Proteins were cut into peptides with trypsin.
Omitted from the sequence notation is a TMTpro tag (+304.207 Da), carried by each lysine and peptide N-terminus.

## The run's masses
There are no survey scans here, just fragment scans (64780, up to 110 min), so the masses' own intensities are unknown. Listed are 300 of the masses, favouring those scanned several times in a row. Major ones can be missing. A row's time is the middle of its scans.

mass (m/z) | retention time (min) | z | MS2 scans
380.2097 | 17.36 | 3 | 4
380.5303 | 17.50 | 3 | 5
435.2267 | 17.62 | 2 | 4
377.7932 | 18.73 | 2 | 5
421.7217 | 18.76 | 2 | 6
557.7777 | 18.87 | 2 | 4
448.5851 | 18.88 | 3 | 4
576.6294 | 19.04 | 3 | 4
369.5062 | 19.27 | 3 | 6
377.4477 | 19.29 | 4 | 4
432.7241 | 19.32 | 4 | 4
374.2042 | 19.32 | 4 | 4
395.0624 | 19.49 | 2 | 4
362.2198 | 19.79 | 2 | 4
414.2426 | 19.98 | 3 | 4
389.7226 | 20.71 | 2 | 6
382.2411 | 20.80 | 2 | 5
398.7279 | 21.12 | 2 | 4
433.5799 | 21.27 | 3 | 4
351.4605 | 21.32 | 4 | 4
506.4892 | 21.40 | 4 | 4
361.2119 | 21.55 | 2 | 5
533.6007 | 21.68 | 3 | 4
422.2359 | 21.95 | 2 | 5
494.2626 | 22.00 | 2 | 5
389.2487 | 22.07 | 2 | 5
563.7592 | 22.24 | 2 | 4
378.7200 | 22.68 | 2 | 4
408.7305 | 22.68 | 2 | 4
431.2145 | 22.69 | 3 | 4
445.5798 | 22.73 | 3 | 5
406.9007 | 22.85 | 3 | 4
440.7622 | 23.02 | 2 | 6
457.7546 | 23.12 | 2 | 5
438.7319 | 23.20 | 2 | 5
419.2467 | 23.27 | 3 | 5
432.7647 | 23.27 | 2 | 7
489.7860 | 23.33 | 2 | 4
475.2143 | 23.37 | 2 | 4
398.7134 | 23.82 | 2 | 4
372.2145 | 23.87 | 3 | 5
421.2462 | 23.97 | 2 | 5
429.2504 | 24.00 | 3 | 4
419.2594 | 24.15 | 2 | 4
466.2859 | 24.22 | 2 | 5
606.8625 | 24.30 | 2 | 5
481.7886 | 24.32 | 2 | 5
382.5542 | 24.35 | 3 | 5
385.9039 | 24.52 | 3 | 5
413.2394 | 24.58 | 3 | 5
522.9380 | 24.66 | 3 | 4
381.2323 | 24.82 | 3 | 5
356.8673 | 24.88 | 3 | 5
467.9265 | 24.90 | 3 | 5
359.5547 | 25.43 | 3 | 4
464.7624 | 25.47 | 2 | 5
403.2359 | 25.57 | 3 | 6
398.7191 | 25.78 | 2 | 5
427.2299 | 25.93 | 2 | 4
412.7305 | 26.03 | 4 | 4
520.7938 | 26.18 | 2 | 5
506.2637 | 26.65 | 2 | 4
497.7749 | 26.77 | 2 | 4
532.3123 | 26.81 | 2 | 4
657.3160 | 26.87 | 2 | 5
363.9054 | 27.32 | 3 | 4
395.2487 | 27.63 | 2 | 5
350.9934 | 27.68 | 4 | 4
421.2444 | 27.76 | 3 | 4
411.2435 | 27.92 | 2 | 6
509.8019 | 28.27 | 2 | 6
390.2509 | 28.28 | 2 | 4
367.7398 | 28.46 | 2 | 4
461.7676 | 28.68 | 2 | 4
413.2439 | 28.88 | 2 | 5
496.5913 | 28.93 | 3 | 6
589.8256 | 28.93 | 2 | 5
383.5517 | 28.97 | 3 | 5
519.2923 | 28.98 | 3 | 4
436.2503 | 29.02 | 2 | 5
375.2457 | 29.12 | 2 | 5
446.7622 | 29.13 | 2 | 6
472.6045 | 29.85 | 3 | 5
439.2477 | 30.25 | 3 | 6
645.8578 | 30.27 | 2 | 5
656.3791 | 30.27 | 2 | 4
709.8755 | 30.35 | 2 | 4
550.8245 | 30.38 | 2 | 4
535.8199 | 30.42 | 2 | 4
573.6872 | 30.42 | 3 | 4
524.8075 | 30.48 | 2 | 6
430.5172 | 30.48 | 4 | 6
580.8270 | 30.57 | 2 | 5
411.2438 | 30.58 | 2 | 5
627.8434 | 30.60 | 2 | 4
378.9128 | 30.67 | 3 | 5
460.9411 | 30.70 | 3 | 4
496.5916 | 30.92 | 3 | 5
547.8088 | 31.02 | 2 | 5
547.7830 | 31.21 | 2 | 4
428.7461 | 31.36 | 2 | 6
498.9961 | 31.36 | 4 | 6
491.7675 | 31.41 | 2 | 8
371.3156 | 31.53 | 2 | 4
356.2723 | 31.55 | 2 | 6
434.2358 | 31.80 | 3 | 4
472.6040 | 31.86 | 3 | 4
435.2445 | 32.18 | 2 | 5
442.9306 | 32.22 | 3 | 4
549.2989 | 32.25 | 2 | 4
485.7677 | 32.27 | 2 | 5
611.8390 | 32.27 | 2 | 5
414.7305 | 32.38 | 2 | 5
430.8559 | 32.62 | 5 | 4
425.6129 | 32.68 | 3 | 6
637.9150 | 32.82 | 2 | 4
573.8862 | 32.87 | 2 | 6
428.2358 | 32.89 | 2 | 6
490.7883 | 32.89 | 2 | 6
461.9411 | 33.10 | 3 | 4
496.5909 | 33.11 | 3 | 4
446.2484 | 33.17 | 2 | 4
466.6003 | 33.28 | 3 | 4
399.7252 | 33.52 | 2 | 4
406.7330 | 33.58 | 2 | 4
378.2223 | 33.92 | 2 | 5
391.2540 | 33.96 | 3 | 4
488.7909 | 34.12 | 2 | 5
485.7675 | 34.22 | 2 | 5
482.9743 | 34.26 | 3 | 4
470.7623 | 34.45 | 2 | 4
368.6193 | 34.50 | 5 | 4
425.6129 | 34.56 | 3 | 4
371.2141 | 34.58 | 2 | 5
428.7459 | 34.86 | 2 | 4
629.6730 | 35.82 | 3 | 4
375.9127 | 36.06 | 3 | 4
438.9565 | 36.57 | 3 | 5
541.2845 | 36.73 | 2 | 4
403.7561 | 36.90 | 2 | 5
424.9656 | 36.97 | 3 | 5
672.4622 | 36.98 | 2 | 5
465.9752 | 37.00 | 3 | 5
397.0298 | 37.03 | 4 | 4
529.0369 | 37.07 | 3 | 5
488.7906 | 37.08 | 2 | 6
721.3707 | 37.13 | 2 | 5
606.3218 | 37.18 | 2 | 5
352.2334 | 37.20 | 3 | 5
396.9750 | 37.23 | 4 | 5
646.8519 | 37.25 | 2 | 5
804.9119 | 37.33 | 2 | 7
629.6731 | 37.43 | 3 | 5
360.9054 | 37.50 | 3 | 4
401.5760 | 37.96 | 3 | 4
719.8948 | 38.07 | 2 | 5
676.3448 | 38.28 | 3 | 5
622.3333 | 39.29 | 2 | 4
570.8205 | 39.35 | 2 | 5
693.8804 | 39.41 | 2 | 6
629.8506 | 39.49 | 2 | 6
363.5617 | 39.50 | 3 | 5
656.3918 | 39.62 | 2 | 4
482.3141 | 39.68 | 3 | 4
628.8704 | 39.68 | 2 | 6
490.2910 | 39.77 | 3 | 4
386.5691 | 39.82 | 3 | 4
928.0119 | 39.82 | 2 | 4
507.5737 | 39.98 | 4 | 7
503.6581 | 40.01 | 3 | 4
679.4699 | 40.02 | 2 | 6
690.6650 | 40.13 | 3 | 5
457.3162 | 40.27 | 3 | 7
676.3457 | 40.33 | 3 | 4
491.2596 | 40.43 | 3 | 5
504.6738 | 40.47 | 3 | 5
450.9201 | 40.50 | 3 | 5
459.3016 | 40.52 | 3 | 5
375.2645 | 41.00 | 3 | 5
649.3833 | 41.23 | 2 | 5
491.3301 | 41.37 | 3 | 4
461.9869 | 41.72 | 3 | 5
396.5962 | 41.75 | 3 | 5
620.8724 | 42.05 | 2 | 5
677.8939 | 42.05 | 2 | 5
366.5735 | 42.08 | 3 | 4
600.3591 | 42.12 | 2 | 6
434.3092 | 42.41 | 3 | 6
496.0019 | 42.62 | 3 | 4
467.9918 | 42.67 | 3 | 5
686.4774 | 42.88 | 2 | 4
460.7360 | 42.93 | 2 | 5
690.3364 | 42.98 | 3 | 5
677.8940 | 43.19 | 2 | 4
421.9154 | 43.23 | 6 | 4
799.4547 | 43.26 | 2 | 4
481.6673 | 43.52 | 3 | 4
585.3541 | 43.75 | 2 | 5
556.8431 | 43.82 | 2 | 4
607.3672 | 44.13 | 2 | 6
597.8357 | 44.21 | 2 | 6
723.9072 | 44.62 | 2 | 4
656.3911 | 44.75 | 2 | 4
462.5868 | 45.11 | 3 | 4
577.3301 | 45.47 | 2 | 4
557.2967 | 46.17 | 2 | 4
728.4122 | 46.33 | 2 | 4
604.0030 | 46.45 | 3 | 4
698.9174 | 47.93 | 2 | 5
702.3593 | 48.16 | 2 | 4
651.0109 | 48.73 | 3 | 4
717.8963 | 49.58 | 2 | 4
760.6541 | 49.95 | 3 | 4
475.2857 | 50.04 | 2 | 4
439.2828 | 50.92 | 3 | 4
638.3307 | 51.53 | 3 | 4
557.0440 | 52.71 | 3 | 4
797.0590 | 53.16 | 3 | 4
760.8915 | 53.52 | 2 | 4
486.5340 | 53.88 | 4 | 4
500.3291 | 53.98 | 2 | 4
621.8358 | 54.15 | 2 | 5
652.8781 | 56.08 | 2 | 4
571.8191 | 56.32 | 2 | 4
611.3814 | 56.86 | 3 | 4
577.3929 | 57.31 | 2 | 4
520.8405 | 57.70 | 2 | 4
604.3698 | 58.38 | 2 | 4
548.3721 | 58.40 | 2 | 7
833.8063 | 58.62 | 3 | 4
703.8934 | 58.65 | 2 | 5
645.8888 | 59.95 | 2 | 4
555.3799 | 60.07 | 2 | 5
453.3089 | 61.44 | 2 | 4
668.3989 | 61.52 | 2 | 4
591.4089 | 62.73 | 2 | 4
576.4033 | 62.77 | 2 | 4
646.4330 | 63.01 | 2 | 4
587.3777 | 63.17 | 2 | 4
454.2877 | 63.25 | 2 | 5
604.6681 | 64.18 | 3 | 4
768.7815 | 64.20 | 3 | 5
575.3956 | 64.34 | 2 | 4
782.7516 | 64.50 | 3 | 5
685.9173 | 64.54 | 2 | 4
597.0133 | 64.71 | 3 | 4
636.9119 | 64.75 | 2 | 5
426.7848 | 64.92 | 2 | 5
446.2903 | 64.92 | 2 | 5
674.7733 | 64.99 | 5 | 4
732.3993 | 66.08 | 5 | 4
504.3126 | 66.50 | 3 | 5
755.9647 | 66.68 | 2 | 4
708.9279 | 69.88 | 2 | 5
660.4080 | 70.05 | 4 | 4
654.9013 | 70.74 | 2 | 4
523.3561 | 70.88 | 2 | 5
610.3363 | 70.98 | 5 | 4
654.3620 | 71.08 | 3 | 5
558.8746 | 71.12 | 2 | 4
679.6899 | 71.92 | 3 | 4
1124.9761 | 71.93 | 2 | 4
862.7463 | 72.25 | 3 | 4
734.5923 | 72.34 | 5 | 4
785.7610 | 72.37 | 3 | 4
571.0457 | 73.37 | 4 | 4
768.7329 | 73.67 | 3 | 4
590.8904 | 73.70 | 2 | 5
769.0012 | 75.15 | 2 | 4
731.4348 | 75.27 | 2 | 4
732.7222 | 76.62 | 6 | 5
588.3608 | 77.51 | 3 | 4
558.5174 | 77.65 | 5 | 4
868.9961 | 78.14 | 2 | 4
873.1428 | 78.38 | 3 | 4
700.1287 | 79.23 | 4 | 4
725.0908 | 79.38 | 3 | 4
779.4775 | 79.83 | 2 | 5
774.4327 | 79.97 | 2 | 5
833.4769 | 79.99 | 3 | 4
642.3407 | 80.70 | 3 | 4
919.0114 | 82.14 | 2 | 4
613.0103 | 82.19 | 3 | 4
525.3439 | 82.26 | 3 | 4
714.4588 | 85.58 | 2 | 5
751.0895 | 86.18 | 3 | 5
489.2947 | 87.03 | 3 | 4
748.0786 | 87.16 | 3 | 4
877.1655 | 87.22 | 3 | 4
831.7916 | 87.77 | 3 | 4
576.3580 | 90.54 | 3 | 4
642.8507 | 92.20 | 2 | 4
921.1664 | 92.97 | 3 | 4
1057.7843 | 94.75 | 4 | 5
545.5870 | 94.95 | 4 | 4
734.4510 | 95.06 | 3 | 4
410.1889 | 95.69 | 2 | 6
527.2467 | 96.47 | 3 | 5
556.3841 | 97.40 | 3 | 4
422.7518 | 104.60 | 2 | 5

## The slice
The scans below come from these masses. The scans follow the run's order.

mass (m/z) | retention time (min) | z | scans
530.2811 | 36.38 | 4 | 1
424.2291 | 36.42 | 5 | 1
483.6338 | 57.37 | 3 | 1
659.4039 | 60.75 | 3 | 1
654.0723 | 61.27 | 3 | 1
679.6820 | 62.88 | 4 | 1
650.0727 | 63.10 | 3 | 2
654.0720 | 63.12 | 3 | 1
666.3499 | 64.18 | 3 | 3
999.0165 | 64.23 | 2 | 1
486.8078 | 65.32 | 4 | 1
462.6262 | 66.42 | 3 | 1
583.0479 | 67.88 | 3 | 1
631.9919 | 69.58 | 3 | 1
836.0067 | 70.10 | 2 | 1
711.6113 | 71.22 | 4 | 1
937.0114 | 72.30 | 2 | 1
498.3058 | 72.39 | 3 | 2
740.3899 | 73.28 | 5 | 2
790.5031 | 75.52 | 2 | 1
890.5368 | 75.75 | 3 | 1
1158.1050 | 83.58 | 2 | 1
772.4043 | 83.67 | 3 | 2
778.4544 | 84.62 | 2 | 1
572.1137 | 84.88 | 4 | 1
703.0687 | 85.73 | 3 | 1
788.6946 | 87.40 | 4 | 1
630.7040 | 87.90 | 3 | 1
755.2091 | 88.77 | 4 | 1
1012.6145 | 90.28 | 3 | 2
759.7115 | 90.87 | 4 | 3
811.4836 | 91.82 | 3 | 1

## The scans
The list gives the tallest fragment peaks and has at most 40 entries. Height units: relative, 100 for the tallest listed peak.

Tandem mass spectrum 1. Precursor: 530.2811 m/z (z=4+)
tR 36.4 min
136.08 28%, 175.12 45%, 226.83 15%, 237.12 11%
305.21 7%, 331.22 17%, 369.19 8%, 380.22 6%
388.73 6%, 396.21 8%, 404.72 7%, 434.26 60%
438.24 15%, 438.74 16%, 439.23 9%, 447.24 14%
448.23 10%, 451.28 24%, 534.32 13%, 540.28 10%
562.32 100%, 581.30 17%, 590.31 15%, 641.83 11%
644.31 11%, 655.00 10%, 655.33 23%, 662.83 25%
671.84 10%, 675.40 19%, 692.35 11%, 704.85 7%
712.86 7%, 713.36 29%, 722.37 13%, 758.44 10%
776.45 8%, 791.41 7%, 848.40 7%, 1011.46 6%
Candidate: no peptide assigned

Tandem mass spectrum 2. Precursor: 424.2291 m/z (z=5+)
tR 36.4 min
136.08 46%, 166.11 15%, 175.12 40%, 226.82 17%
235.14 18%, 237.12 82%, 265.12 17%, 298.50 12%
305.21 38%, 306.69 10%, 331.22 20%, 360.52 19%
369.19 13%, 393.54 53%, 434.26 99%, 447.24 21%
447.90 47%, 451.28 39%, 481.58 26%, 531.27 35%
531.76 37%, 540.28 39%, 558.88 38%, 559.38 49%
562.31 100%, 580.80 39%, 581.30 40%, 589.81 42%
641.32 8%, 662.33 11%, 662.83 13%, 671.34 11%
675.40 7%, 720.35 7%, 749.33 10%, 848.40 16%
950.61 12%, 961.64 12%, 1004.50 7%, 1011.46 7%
Candidate: EQITYVADRPGHDRR, 99%
Peak assignments:
136.08 Y immonium
166.11 y2++
175.12 y1+
237.12 internal TY-CO
265.12 internal TY
298.50 y7+++
305.21 intact tag
331.22 y2+
360.52 y9+++
369.19 y6++
393.54 y10+++
434.26 b1+
447.24 y7++
447.90 y11+++
481.58 y12+++
531.27 y9-H2O++
531.76 y9-NH3++
540.28 y9++
562.31 b2+
580.80 y10-H2O++
581.30 y10-NH3++
589.81 y10++
662.33 y11-H2O++
662.83 y11-NH3++
671.34 y11++
675.40 b3+
720.35 y6-NH3+

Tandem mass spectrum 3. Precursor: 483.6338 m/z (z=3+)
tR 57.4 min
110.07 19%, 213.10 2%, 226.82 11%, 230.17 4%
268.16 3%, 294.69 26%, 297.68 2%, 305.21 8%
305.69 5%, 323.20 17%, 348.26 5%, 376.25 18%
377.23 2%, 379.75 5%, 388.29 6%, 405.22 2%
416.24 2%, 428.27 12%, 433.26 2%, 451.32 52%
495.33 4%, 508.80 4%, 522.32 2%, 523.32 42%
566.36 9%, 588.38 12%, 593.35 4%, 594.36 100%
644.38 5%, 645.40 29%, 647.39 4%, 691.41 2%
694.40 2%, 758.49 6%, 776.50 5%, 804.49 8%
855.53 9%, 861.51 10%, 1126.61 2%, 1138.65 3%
Candidate: AFAPLGHK, 99%
Peak assignments:
110.07 H immonium
268.16 internal PLG
294.69 y2++
305.21 intact tag
323.20 y3++
348.26 a1+
376.25 b1+
379.75 y4++
405.22 internal PLGH
428.27 y5++
451.32 y1+
495.33 a2+
523.32 b2+
566.36 a3+
588.38 y2+
594.36 b3+
645.40 y3+
691.41 b4+
758.49 y4+
776.50 a5+
804.49 b5+
855.53 y5+
861.51 b6+

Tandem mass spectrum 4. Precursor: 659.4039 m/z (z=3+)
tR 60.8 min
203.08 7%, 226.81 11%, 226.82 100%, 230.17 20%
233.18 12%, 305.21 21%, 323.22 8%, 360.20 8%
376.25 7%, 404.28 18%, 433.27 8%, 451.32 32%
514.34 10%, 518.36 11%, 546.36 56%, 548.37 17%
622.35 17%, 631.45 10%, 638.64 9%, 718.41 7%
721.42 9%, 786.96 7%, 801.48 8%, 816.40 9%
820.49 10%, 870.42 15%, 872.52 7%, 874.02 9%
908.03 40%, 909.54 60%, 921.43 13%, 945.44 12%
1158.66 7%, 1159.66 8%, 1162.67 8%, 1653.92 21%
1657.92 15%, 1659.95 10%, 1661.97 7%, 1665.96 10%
Candidate: VW(+31.99)VVEGSKK, 90%
Peak assignments:
305.21 intact tag
404.28 b1+
451.32 y1+
514.34 y4++
622.35 b2+
721.42 b3+
786.96 y8++
820.49 b4+

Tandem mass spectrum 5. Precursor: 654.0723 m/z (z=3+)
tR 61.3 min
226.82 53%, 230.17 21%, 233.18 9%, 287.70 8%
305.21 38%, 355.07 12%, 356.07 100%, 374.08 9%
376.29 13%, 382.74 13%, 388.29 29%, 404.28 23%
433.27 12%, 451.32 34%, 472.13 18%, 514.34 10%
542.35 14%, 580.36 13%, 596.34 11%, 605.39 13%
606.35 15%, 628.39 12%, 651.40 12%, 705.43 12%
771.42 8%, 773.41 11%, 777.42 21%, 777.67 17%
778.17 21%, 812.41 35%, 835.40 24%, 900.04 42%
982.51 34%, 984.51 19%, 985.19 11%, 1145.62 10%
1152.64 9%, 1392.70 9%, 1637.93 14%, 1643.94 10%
Candidate: VW(+15.99)VVEGSKK, 40%
Peak assignments:
305.21 intact tag
376.29 a1+
404.28 b1+
451.32 y1+
514.34 y4++
606.35 b2+
628.39 y6++
705.43 b3+

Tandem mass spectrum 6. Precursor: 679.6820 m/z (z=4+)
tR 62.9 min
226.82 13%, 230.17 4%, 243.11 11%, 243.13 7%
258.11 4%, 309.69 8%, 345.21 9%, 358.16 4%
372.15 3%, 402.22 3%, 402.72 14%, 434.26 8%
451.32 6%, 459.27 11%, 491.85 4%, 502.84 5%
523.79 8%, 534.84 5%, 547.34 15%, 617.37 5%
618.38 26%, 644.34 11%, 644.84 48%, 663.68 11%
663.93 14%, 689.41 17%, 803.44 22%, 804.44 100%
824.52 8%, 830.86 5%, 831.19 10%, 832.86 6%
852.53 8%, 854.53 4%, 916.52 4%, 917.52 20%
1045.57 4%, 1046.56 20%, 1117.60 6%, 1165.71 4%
Candidate: M(+15.99)ALKPPAVVSDKVK, 90%
Peak assignments:
451.32 y1+
491.85 y3++
534.84 b4++
663.68 precursor-CH4SO++++
663.93 precursor-CH4SO++++ iso1
824.52 y10++
1165.71 b5+

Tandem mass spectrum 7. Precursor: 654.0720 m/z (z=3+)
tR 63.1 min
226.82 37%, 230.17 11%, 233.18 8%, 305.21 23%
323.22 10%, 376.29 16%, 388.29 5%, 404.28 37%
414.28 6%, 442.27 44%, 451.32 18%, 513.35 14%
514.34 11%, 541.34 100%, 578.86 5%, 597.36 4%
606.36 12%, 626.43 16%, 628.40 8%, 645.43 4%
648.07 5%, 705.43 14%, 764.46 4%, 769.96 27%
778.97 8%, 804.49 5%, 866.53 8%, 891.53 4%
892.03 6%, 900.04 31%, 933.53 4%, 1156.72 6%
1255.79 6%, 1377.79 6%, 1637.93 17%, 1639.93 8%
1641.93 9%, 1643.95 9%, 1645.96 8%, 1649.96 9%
Relative to scan 4, the neutral mass is about 16.00 Da lighter. Shared peaks include that scan's b1+, y1+ and y4++. Shifted by that mass, divided by the ion's charge: that scan's b2+ to 606.36, b3+ to 705.43, b4+ to 804.49, y8++ to 778.97.
Candidate: VW(+15.99)VVEGSKK, 90%
Peak assignments:
305.21 intact tag
376.29 a1+
404.28 b1+
451.32 y1+
514.34 y4++
578.86 y5++
606.36 b2+
628.40 y6++
648.07 precursor-H2O+++
705.43 b3+
769.96 y8-H2O++
778.97 y8++
804.49 b4+
933.53 b5+
1156.72 y5+
1255.79 y6+

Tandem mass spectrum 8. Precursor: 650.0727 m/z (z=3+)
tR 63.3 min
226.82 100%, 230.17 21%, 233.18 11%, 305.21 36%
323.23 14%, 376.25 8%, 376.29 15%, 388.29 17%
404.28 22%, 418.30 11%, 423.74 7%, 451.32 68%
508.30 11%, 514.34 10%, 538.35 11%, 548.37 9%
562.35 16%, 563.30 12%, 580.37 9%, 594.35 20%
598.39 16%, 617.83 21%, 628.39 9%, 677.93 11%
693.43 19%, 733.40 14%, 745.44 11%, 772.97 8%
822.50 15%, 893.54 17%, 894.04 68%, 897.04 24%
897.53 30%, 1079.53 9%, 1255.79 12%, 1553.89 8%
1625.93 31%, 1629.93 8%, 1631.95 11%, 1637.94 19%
Against scan 7, this peptide measures about 12.00 Da lighter. Shared peaks include scan 7's b1+, y1+, y4++, y6+ and y6++. Shifted by that mass, divided by the ion's charge: scan 7's b2+ to 594.35, b3+ to 693.43, y8++ to 772.97.
Candidate: VW(+3.99)VVEGSKK, 90%
Peak assignments:
305.21 intact tag
376.29 a1+
404.28 b1+
451.32 y1+
514.34 y4++
594.35 b2+
628.39 y6++
677.93 y7++
693.43 b3+
772.97 y8++
1255.79 y6+

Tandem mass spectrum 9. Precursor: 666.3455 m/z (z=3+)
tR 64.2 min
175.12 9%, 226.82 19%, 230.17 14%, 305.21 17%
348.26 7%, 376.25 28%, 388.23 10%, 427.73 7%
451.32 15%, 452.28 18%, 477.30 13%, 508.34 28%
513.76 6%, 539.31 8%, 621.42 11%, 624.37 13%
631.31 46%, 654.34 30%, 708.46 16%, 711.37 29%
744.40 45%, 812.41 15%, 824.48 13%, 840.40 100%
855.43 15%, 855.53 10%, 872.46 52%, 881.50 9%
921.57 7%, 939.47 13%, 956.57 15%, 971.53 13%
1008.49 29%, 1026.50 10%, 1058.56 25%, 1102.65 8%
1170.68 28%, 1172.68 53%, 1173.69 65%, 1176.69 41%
Candidate: FSDGEVSVQINENVR, 99%
Peak assignments:
175.12 y1+
305.21 intact tag
388.23 y3+
427.73 y7-H2O++
452.28 b1+
539.31 b2+
631.31 y5+
654.34 b3+
711.37 b4+
744.40 y6+
812.41 a5+
840.40 b5+
855.43 y7-NH3+
872.46 y7+
939.47 b6+
971.53 y8+
1008.49 b7-H2O+
1026.50 b7+
1058.56 y9+
Apparently also in the isolation window: ATFSLGK (2+), giving y1+ 451.32, b2+ 477.30, y2+ 508.34, y3+ 621.42, b3+ 624.37, y4+ 708.46, b5+ 824.48, y5+ 855.53, b6+ 881.50, y6+ 956.57

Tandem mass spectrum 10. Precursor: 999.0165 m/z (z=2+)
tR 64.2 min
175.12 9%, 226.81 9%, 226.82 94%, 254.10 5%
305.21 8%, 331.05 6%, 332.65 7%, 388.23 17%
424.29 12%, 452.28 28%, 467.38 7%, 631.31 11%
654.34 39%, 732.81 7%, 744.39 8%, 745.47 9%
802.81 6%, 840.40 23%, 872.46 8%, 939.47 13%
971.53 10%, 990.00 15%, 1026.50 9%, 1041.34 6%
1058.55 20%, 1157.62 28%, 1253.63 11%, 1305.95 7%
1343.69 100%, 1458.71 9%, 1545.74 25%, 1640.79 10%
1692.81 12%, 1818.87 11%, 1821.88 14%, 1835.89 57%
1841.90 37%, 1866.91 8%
The same neutral mass as scan 9, in a different charge state and at about the same time. Recurring here: scan 9's b6+, b7+, y1+, y3+, y5+, y7+, y8+ and y9+.
Candidate: FSDGEVSVQINENVR, 99%
Peak assignments:
175.12 y1+
305.21 intact tag
388.23 y3+
424.29 a1+
452.28 b1+
631.31 y5+
654.34 b3+
840.40 b5+
872.46 y7+
939.47 b6+
971.53 y8+
990.00 precursor-H2O++
1026.50 b7+
1058.55 y9+
1157.62 y10+
1253.63 b9+
1343.69 y12+
1458.71 y13+
1545.74 y14+

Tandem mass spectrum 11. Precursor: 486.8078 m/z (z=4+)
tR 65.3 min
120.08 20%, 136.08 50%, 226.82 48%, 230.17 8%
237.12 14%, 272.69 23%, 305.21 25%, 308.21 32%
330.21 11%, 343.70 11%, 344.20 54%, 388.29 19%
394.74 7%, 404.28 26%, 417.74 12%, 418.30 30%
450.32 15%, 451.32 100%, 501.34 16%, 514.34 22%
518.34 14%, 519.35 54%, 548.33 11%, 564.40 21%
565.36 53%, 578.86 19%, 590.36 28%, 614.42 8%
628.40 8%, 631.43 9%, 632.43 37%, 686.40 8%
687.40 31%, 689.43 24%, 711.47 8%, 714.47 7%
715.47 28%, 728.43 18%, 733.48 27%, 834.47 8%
Compared with scan 8, this peptide measures about 3.99 Da lighter. Shared peaks include scan 8's b1+, y1+, y4++ and y6++. Moved by the same mass: scan 8's b2+ to 590.36, b3+ to 689.43.
Candidate: VWVVEGSKK, 99%
Peak assignments:
305.21 intact tag
404.28 b1+
451.32 y1+
514.34 y4++
578.86 y5++
590.36 b2+
628.40 y6++
689.43 b3+

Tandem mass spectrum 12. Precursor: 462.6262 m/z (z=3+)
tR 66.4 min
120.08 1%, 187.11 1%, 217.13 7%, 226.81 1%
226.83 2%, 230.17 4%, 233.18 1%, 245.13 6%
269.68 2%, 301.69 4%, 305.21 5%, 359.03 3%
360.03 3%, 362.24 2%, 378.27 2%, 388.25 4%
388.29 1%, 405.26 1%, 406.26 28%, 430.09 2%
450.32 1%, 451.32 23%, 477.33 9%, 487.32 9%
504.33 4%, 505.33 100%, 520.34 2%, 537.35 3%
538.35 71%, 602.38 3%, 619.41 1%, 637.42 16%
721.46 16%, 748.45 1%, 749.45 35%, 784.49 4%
Candidate: TVPFVSK, 99%
Peak assignments:
120.08 F immonium
187.11 internal VS
217.13 internal PF-CO
245.13 internal PF
269.68 y2++
305.21 intact tag
378.27 a1+
406.26 b1+
451.32 y1+
477.33 a2+
487.32 b2-H2O+
505.33 b2+
520.34 y2-H2O+
538.35 y2+
602.38 b3+
619.41 y3-H2O+
637.42 y3+
721.46 a4+
749.45 b4+
784.49 y4+

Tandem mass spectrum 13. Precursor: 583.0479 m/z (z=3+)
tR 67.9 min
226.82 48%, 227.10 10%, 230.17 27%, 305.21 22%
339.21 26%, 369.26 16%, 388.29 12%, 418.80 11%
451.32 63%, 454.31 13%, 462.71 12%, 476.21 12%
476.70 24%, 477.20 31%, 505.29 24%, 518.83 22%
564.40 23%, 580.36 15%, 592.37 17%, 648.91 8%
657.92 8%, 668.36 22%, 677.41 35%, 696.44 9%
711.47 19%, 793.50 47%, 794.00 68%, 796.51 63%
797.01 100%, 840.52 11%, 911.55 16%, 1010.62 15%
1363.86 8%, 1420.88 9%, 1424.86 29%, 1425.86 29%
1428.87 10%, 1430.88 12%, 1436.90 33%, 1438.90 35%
Candidate: KVAEFLK, 99%
Peak assignments:
305.21 intact tag
369.26 b1++
418.80 b2++
451.32 y1+
454.31 b3++
518.83 b4++
564.40 y2+
592.37 b5++
648.91 b6++
711.47 y3+
840.52 y4+
911.55 y5+
1010.62 y6+

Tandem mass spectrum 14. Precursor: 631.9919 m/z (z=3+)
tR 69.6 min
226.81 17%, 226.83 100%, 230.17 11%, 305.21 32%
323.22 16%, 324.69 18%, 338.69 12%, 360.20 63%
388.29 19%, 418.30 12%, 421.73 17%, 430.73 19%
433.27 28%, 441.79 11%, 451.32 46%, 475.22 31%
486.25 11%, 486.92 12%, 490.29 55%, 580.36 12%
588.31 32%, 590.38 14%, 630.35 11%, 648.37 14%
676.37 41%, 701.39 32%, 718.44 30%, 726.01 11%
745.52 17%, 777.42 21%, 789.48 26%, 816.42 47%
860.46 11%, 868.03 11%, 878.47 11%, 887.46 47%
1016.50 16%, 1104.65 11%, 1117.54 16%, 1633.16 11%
Candidate: QGWTTEADLLDGQR, 99%
Peak assignments:
305.21 intact tag
360.20 y3+
433.27 b1+
475.22 y4+
490.29 b2+
588.31 y5+
648.37 a3+
676.37 b3+
701.39 y6+
777.42 b4+
816.42 y7+
860.46 b5-H2O+
878.47 b5+
887.46 y8+
1016.50 y9+
1117.54 y10+

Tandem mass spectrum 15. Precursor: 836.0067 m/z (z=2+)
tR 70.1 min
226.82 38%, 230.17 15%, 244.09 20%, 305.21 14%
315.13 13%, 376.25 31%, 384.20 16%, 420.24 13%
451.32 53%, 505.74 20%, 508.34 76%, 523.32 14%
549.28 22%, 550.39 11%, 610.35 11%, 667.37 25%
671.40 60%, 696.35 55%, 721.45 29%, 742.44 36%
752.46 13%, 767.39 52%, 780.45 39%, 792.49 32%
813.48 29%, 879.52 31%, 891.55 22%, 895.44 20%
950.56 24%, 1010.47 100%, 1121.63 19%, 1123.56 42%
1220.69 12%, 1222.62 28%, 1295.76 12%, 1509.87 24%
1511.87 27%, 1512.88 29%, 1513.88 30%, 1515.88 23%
Candidate: AFSGIVAGNVK, 99%
Peak assignments:
305.21 intact tag
376.25 b1+
451.32 y1+
523.32 b2+
550.39 y2+
610.35 b3+
667.37 b4+
721.45 y4+
752.46 a5+
780.45 b5+
792.49 y5+
879.52 b6+
891.55 y6+
950.56 b7+
1121.63 b9+
1220.69 b10+
1295.76 y10+
Apparently also in the isolation window: DEFAQDLVNNNEAAYGK (3+), giving y2+ 508.34, b2+ 549.28, y3+ 671.40, b3+ 696.35, y4+ 742.44, b4+ 767.39, y5+ 813.48, b5+ 895.44, b6+ 1010.47, b7+ 1123.56, b8+ 1222.62

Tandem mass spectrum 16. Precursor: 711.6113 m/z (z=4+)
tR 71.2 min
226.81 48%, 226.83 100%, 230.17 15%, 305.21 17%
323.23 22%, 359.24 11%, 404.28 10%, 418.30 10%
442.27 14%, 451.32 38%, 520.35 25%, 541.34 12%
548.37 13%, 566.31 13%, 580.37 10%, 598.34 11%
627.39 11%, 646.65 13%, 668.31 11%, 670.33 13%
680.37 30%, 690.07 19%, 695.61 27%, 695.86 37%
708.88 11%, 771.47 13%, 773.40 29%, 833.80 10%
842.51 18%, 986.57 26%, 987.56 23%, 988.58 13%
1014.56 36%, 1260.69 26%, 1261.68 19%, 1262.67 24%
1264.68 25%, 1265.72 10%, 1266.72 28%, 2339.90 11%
Candidate: ERAPELMIDGEM(+15.99)HGDAALVEAIR, 90%
Peak assignments:
305.21 intact tag
359.24 y3+
566.31 b7++
680.37 b9++
695.61 precursor-CH4SO++++
695.86 precursor-CH4SO++++ iso1
708.88 b10++
771.47 y7+
773.40 b11++
842.51 y8+
1014.56 y10+

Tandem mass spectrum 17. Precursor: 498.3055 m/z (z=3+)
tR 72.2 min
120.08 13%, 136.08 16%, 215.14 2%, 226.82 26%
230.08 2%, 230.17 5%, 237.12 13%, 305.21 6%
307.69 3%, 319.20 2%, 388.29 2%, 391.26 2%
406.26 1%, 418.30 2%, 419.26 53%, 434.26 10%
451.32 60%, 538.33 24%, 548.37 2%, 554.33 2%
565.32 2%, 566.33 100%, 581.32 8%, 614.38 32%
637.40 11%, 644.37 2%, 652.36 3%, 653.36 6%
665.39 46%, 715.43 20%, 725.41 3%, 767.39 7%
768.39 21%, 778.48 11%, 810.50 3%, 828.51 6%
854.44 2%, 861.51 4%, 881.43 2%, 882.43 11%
Candidate: NFVLTYK, 99%
Peak assignments:
120.08 F immonium
136.08 Y immonium
215.14 internal LT
305.21 intact tag
307.69 y2++
391.26 a1+
419.26 b1+
451.32 y1+
538.33 a2+
566.33 b2+
614.38 y2+
637.40 a3+
665.39 b3+
715.43 y3+
778.48 b4+
810.50 y4-H2O+
828.51 y4+
861.51 b5-H2O+

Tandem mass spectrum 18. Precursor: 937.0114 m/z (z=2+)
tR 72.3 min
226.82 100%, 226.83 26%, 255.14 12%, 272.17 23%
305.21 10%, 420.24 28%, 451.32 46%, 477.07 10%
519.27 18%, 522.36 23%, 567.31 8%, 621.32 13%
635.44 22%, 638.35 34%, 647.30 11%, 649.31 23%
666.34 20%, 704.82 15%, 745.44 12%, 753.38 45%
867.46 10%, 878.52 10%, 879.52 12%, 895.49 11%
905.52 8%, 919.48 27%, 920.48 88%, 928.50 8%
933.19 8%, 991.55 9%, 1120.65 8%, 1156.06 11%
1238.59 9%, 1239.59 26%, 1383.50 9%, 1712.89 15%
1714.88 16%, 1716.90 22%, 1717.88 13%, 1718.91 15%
Candidate: DFADIEGADIAK, 99%
Peak assignments:
305.21 intact tag
420.24 b1+
451.32 y1+
522.36 y2+
567.31 b2+
635.44 y3+
638.35 b3+
753.38 b4+
878.52 y6+
928.50 precursor-NH3++
1120.65 y8+
1238.59 b9+

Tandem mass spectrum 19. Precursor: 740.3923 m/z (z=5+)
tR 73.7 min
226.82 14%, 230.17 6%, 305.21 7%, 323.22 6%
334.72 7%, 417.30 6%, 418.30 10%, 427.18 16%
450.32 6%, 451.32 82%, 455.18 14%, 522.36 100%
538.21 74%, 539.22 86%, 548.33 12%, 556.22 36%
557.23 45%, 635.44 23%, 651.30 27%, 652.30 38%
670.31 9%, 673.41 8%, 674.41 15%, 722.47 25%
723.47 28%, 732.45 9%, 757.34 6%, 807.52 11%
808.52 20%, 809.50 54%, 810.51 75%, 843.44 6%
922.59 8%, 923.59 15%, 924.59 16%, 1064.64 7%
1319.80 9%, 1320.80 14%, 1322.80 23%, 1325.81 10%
Candidate: no peptide assigned

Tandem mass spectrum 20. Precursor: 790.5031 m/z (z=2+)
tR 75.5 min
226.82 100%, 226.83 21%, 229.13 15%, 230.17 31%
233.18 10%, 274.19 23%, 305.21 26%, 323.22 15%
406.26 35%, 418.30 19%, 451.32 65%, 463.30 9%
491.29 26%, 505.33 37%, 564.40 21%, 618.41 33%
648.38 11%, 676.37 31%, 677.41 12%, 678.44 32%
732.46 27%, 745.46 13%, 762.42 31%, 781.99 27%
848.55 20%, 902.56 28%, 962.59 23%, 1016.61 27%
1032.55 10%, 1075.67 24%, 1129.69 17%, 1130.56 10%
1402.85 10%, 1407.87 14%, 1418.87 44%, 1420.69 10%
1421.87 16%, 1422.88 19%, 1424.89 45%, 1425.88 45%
Candidate: TVLNGLNLK, 99%
Peak assignments:
305.21 intact tag
406.26 b1+
451.32 y1+
505.33 b2+
564.40 y2+
618.41 b3+
678.44 y3+
732.46 b4+
781.99 precursor-NH3++
848.55 y5+
902.56 b6+
962.59 y6+
1016.61 b7+
1075.67 y7+
1129.69 b8+

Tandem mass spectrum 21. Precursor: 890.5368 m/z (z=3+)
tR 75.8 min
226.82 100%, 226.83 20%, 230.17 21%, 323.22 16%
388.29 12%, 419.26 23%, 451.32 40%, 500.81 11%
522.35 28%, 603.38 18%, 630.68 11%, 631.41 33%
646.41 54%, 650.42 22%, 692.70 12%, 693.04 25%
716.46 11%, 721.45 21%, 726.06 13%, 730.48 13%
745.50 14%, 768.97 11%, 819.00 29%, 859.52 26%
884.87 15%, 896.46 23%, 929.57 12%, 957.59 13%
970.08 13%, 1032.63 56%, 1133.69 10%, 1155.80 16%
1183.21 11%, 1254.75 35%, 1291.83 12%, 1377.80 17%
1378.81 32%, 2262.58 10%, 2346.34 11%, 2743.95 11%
Candidate: NVLVEKPFTPTLAEAK, 99%
Peak assignments:
419.26 b1+
451.32 y1+
522.35 y2+
631.41 b3+
646.41 b6++
730.48 b4+
819.00 b9++
859.52 b5+
884.87 precursor-NH3+++
1291.83 b6+
1378.81 y10+

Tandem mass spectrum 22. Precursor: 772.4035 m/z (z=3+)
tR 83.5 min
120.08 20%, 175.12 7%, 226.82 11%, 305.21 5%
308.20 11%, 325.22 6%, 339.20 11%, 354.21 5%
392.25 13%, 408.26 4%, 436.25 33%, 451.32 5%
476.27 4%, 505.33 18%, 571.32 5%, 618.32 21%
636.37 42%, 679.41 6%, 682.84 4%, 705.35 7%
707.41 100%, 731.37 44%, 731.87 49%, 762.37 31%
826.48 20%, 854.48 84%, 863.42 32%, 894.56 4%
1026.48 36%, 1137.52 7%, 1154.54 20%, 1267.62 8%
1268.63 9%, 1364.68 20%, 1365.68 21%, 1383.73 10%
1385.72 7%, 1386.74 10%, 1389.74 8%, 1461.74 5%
Candidate: SLMAFPPLQYTGSPSTASR, 99%
Peak assignments:
120.08 F immonium
175.12 y1+
305.21 intact tag
308.20 internal PPL
339.20 internal PLQ
392.25 b1+
436.25 internal PPLQ
505.33 b2+
618.32 y6+
636.37 b3+
679.41 a4+
682.84 y13++
705.35 y7+
707.41 b4+
731.37 y14++
731.87 y14++ iso1
762.37 y8+
826.48 a5+
854.48 b5+
863.42 y9+
1026.48 y10+
1137.52 y11-NH3+
1154.54 y11+
1267.62 y12+
1268.63 y12+ iso1
1364.68 y13+
1365.68 y13+ iso1
1461.74 y14+

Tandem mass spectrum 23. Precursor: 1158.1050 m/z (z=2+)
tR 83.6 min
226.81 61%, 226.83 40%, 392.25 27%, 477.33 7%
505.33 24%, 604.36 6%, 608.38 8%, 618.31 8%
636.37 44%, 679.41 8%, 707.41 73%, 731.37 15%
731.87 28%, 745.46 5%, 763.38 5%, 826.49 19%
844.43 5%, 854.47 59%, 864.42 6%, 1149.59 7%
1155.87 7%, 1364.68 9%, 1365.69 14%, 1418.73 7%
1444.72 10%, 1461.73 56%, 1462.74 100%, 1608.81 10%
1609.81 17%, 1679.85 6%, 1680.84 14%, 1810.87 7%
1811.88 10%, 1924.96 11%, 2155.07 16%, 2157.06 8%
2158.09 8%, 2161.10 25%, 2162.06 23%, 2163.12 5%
The same neutral mass as scan 22, at another charge and at about the same time. Shared peaks include that scan's b2+, b3+, b4+, b5+, y6+, y13+, y14+ and y14++.
Candidate: SLMAFPPLQYTGSPSTASR, 90%
Peak assignments:
392.25 b1+
477.33 a2+
505.33 b2+
608.38 a3+
618.31 y6+
636.37 b3+
679.41 a4+
707.41 b4+
731.37 y14++
826.49 a5+
854.47 b5+
1149.59 precursor-NH3++
1364.68 y13+
1365.69 y13+ iso1
1461.73 y14+
1608.81 y15+
1609.81 y15+ iso1
1679.85 y16+
1810.87 y17+
1811.88 y17+ iso1

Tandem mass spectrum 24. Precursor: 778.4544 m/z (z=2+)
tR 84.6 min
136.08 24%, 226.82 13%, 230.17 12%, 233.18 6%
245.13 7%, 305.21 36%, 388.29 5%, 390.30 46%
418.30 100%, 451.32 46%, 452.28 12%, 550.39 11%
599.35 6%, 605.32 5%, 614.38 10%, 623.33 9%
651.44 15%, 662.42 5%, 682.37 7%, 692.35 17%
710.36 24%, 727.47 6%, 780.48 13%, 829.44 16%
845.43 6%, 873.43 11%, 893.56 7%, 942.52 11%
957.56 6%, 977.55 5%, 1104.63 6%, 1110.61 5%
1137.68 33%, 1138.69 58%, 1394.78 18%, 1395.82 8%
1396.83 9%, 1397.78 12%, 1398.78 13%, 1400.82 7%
Candidate: FFTELYK, 99%
Peak assignments:
136.08 Y immonium
305.21 intact tag
451.32 y1+
452.28 b1+
599.35 b2+
614.38 y2+
727.47 y3+
829.44 b4+
942.52 b5+
957.56 y5+
1104.63 y6+
Apparently also in the isolation window: IPFIETVK (2+), giving y2+ 550.39, y3+ 651.44, b3+ 662.42, y4+ 780.48, y5+ 893.56, y7+ 1137.68

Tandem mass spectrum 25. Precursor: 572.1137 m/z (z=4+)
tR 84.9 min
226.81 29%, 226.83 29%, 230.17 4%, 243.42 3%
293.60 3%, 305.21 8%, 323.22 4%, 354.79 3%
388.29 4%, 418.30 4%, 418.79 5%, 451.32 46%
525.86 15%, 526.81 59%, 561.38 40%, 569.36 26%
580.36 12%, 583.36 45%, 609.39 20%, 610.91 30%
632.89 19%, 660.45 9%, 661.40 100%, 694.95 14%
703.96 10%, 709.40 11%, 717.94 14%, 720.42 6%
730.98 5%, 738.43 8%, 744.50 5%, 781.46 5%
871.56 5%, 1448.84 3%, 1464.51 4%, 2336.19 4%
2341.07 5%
Candidate: KVLTAVVSAVEEK, 99%
Peak assignments:
305.21 intact tag
418.79 b2++
451.32 y1+
525.86 b4++
561.38 b5++
580.36 y2+
610.91 b6++
660.45 b7++
694.95 b8-H2O++
709.40 y3+

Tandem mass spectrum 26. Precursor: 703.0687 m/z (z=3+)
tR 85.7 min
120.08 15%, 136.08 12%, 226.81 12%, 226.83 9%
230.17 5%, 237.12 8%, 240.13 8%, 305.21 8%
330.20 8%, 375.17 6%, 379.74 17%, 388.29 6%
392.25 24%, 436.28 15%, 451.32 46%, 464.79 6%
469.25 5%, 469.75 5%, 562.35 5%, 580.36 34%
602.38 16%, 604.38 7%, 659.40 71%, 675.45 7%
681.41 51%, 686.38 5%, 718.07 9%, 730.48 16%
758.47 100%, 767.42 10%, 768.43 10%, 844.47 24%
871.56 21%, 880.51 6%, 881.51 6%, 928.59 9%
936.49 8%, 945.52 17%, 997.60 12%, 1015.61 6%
Candidate: SPLGVIGSFTYTEK, 99%
Peak assignments:
120.08 F immonium
136.08 Y immonium
305.21 intact tag
392.25 b1+
451.32 y1+
562.35 y2-H2O+
580.36 y2+
602.38 b3+
659.40 b4+
681.41 y3+
730.48 a5+
758.47 b5+
844.47 y4+
871.56 b6+
945.52 y5+
997.60 b8-H2O+
1015.61 b8+

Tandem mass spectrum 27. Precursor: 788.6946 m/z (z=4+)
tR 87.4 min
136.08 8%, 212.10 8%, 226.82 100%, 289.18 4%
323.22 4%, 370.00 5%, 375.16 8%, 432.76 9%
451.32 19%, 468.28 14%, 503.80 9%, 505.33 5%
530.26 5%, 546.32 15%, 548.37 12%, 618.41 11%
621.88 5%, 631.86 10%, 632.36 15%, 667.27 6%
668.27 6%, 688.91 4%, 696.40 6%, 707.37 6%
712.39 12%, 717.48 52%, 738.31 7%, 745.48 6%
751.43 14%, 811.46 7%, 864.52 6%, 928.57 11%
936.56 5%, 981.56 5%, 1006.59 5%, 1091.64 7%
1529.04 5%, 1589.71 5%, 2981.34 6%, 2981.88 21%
Candidate: LFGEIAAANALSDVYAM(+15.99)GGKPK, 60%
Peak assignments:
136.08 Y immonium
451.32 y1+
548.37 y2+
751.43 b4+
864.52 b5+
1006.59 b7+

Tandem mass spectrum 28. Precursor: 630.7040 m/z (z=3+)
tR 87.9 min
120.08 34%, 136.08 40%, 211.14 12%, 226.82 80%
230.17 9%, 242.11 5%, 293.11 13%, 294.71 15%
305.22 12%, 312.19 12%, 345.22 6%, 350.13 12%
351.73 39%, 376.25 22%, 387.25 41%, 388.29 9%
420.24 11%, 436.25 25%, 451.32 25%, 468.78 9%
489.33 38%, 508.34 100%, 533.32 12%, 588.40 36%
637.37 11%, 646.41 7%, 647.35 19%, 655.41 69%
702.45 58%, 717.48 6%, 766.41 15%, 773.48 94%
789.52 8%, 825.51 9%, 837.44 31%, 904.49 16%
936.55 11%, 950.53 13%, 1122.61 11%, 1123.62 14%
Candidate: ALVNAYEGLFGK, 99%
Peak assignments:
120.08 F immonium
136.08 Y immonium
293.11 internal YE
305.22 intact tag
350.13 internal YEG
376.25 b1+
451.32 y1+
468.78 y6-H2O++
489.33 b2+
508.34 y2+
588.40 b3+
655.41 y3+
702.45 b4+
773.48 b5+
825.51 y5+
936.55 b6+
1122.61 b8+
1123.62 b8+ iso1

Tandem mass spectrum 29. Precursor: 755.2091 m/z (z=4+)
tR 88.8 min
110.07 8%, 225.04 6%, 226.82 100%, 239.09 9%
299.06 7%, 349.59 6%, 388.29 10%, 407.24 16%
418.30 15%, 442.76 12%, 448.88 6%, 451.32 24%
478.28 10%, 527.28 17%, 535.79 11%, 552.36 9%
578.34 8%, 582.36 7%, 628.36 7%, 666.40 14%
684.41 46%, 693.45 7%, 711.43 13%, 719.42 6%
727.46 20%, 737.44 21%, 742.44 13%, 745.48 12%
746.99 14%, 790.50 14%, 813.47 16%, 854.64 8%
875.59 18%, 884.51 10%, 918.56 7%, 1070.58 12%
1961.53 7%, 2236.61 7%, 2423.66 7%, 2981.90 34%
Candidate: LLD(-18.01)NAAADLAAISGQKPLITK, 85%
Peak assignments:
418.30 b1+
451.32 y1+
552.36 y2+
742.44 b4+
746.99 y8++
790.50 y9++
813.47 b5+
875.59 y5+
884.51 b6+
1070.58 b8+

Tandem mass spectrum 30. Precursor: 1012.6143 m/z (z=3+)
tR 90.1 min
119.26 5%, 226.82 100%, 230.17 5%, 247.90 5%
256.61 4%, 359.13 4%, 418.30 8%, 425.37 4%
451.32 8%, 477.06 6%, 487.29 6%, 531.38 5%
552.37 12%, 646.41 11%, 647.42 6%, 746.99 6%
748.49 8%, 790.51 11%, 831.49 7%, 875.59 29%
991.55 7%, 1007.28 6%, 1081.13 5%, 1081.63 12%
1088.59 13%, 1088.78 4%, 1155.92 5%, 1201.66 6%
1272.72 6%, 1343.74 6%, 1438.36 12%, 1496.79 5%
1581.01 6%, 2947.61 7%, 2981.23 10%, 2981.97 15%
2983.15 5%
Relative to scan 29, this peptide measures about 18.01 Da heavier. The peaks in common include that scan's b1+, y1+, y2+, y5+, y8++ and y9++. Moved by the same mass: scan 29's b5+ to 831.49, b8+ to 1088.59.
Candidate: LLDNAAADLAAISGQKPLITK, 99%
Peak assignments:
418.30 b1+
451.32 y1+
531.38 b2+
552.37 y2+
646.41 b3+
746.99 y8++
790.51 y9++
831.49 b5+
875.59 y5+
1081.13 b16++
1081.63 b16++ iso1
1088.59 b8+
1272.72 b10+
1343.74 b11+

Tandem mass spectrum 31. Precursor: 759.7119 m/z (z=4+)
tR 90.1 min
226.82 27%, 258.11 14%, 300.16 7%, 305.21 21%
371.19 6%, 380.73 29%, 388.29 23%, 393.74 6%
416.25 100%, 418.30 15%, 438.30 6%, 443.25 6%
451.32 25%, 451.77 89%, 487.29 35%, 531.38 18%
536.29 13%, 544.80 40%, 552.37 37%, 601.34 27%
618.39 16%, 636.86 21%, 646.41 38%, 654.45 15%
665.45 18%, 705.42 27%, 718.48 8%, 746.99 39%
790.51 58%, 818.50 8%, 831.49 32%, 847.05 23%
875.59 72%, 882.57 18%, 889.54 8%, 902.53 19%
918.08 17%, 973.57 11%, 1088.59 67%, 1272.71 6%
Same neutral mass as scan 30, at another charge and at about the same time. The peaks in common include that scan's b5+, b8+, b10+, y1+, y2+, y5+, y8++ and y9++.
Candidate: LLDNAAADLAAISGQKPLITK, 99%
Peak assignments:
258.11 internal AAD
300.16 internal ADL
305.21 intact tag
371.19 internal AADL
418.30 b1+
438.30 y5++
451.32 y1+
531.38 b2+
552.37 y2+
618.39 internal GQK
646.41 b3+
654.45 y6++
665.45 y3+
705.42 internal SGQK
718.48 y7++
746.99 y8++
790.51 y9++
831.49 b5+
847.05 y10++
875.59 y5+
882.57 y11++
902.53 b6+
918.08 y12++
973.57 b7+
1088.59 b8+
1272.71 b10+

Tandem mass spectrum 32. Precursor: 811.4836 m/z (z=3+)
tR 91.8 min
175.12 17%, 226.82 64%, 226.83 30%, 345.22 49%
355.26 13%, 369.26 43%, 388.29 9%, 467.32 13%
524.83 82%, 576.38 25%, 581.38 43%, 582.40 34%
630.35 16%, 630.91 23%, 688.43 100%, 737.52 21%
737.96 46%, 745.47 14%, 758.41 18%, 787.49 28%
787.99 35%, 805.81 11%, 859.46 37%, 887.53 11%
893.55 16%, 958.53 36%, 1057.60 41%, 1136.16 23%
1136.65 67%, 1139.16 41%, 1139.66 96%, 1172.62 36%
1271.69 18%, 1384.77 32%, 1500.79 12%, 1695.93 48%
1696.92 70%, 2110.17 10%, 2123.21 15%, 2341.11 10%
Candidate: KPVDLVDVVTQAVDAVR, 99%
Peak assignments:
175.12 y1+
345.22 y3+
369.26 b1++
467.32 b3++
524.83 b4++
581.38 b5++
630.35 y6+
630.91 b6++
688.43 b7++
737.52 b1+
737.96 b8++
758.41 y7+
787.49 b9++
787.99 b9++ iso1
805.81 precursor-NH3+++
859.46 y8+
958.53 y9+
1057.60 y10+
1172.62 y11+
1271.69 y12+
1384.77 y13+
1695.93 y16+
1696.92 y16+ iso1

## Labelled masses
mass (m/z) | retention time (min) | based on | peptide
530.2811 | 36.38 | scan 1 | unlabelled
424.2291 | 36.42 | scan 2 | EQITYVADRPGHDRR
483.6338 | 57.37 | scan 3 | AFAPLGHK
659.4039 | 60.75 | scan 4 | VW(+31.99)VVEGSKK
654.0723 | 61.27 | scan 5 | VW(+15.99)VVEGSKK (only a guess)
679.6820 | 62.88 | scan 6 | M(+15.99)ALKPPAVVSDKVK
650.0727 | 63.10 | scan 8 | VW(+3.99)VVEGSKK
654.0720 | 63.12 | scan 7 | VW(+15.99)VVEGSKK
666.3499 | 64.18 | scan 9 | FSDGEVSVQINENVR
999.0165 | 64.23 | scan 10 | FSDGEVSVQINENVR
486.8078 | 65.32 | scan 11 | VWVVEGSKK
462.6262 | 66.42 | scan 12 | TVPFVSK
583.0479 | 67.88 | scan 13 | KVAEFLK
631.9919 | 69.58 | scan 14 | QGWTTEADLLDGQR
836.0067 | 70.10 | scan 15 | AFSGIVAGNVK
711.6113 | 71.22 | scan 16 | ERAPELMIDGEM(+15.99)HGDAALVEAIR
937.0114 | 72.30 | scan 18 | DFADIEGADIAK
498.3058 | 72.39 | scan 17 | NFVLTYK
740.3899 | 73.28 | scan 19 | unlabelled
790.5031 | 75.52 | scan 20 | TVLNGLNLK
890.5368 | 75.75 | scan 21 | NVLVEKPFTPTLAEAK
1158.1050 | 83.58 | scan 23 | SLMAFPPLQYTGSPSTASR
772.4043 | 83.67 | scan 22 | SLMAFPPLQYTGSPSTASR
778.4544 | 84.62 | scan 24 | FFTELYK
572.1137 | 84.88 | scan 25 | KVLTAVVSAVEEK
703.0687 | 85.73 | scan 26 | SPLGVIGSFTYTEK
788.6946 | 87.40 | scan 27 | LFGEIAAANALSDVYAM(+15.99)GGKPK (uncertain)
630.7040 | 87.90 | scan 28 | ALVNAYEGLFGK
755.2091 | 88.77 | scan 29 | LLD(-18.01)NAAADLAAISGQKPLITK
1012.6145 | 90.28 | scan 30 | LLDNAAADLAAISGQKPLITK
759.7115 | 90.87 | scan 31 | LLDNAAADLAAISGQKPLITK
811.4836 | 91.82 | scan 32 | KPVDLVDVVTQAVDAVR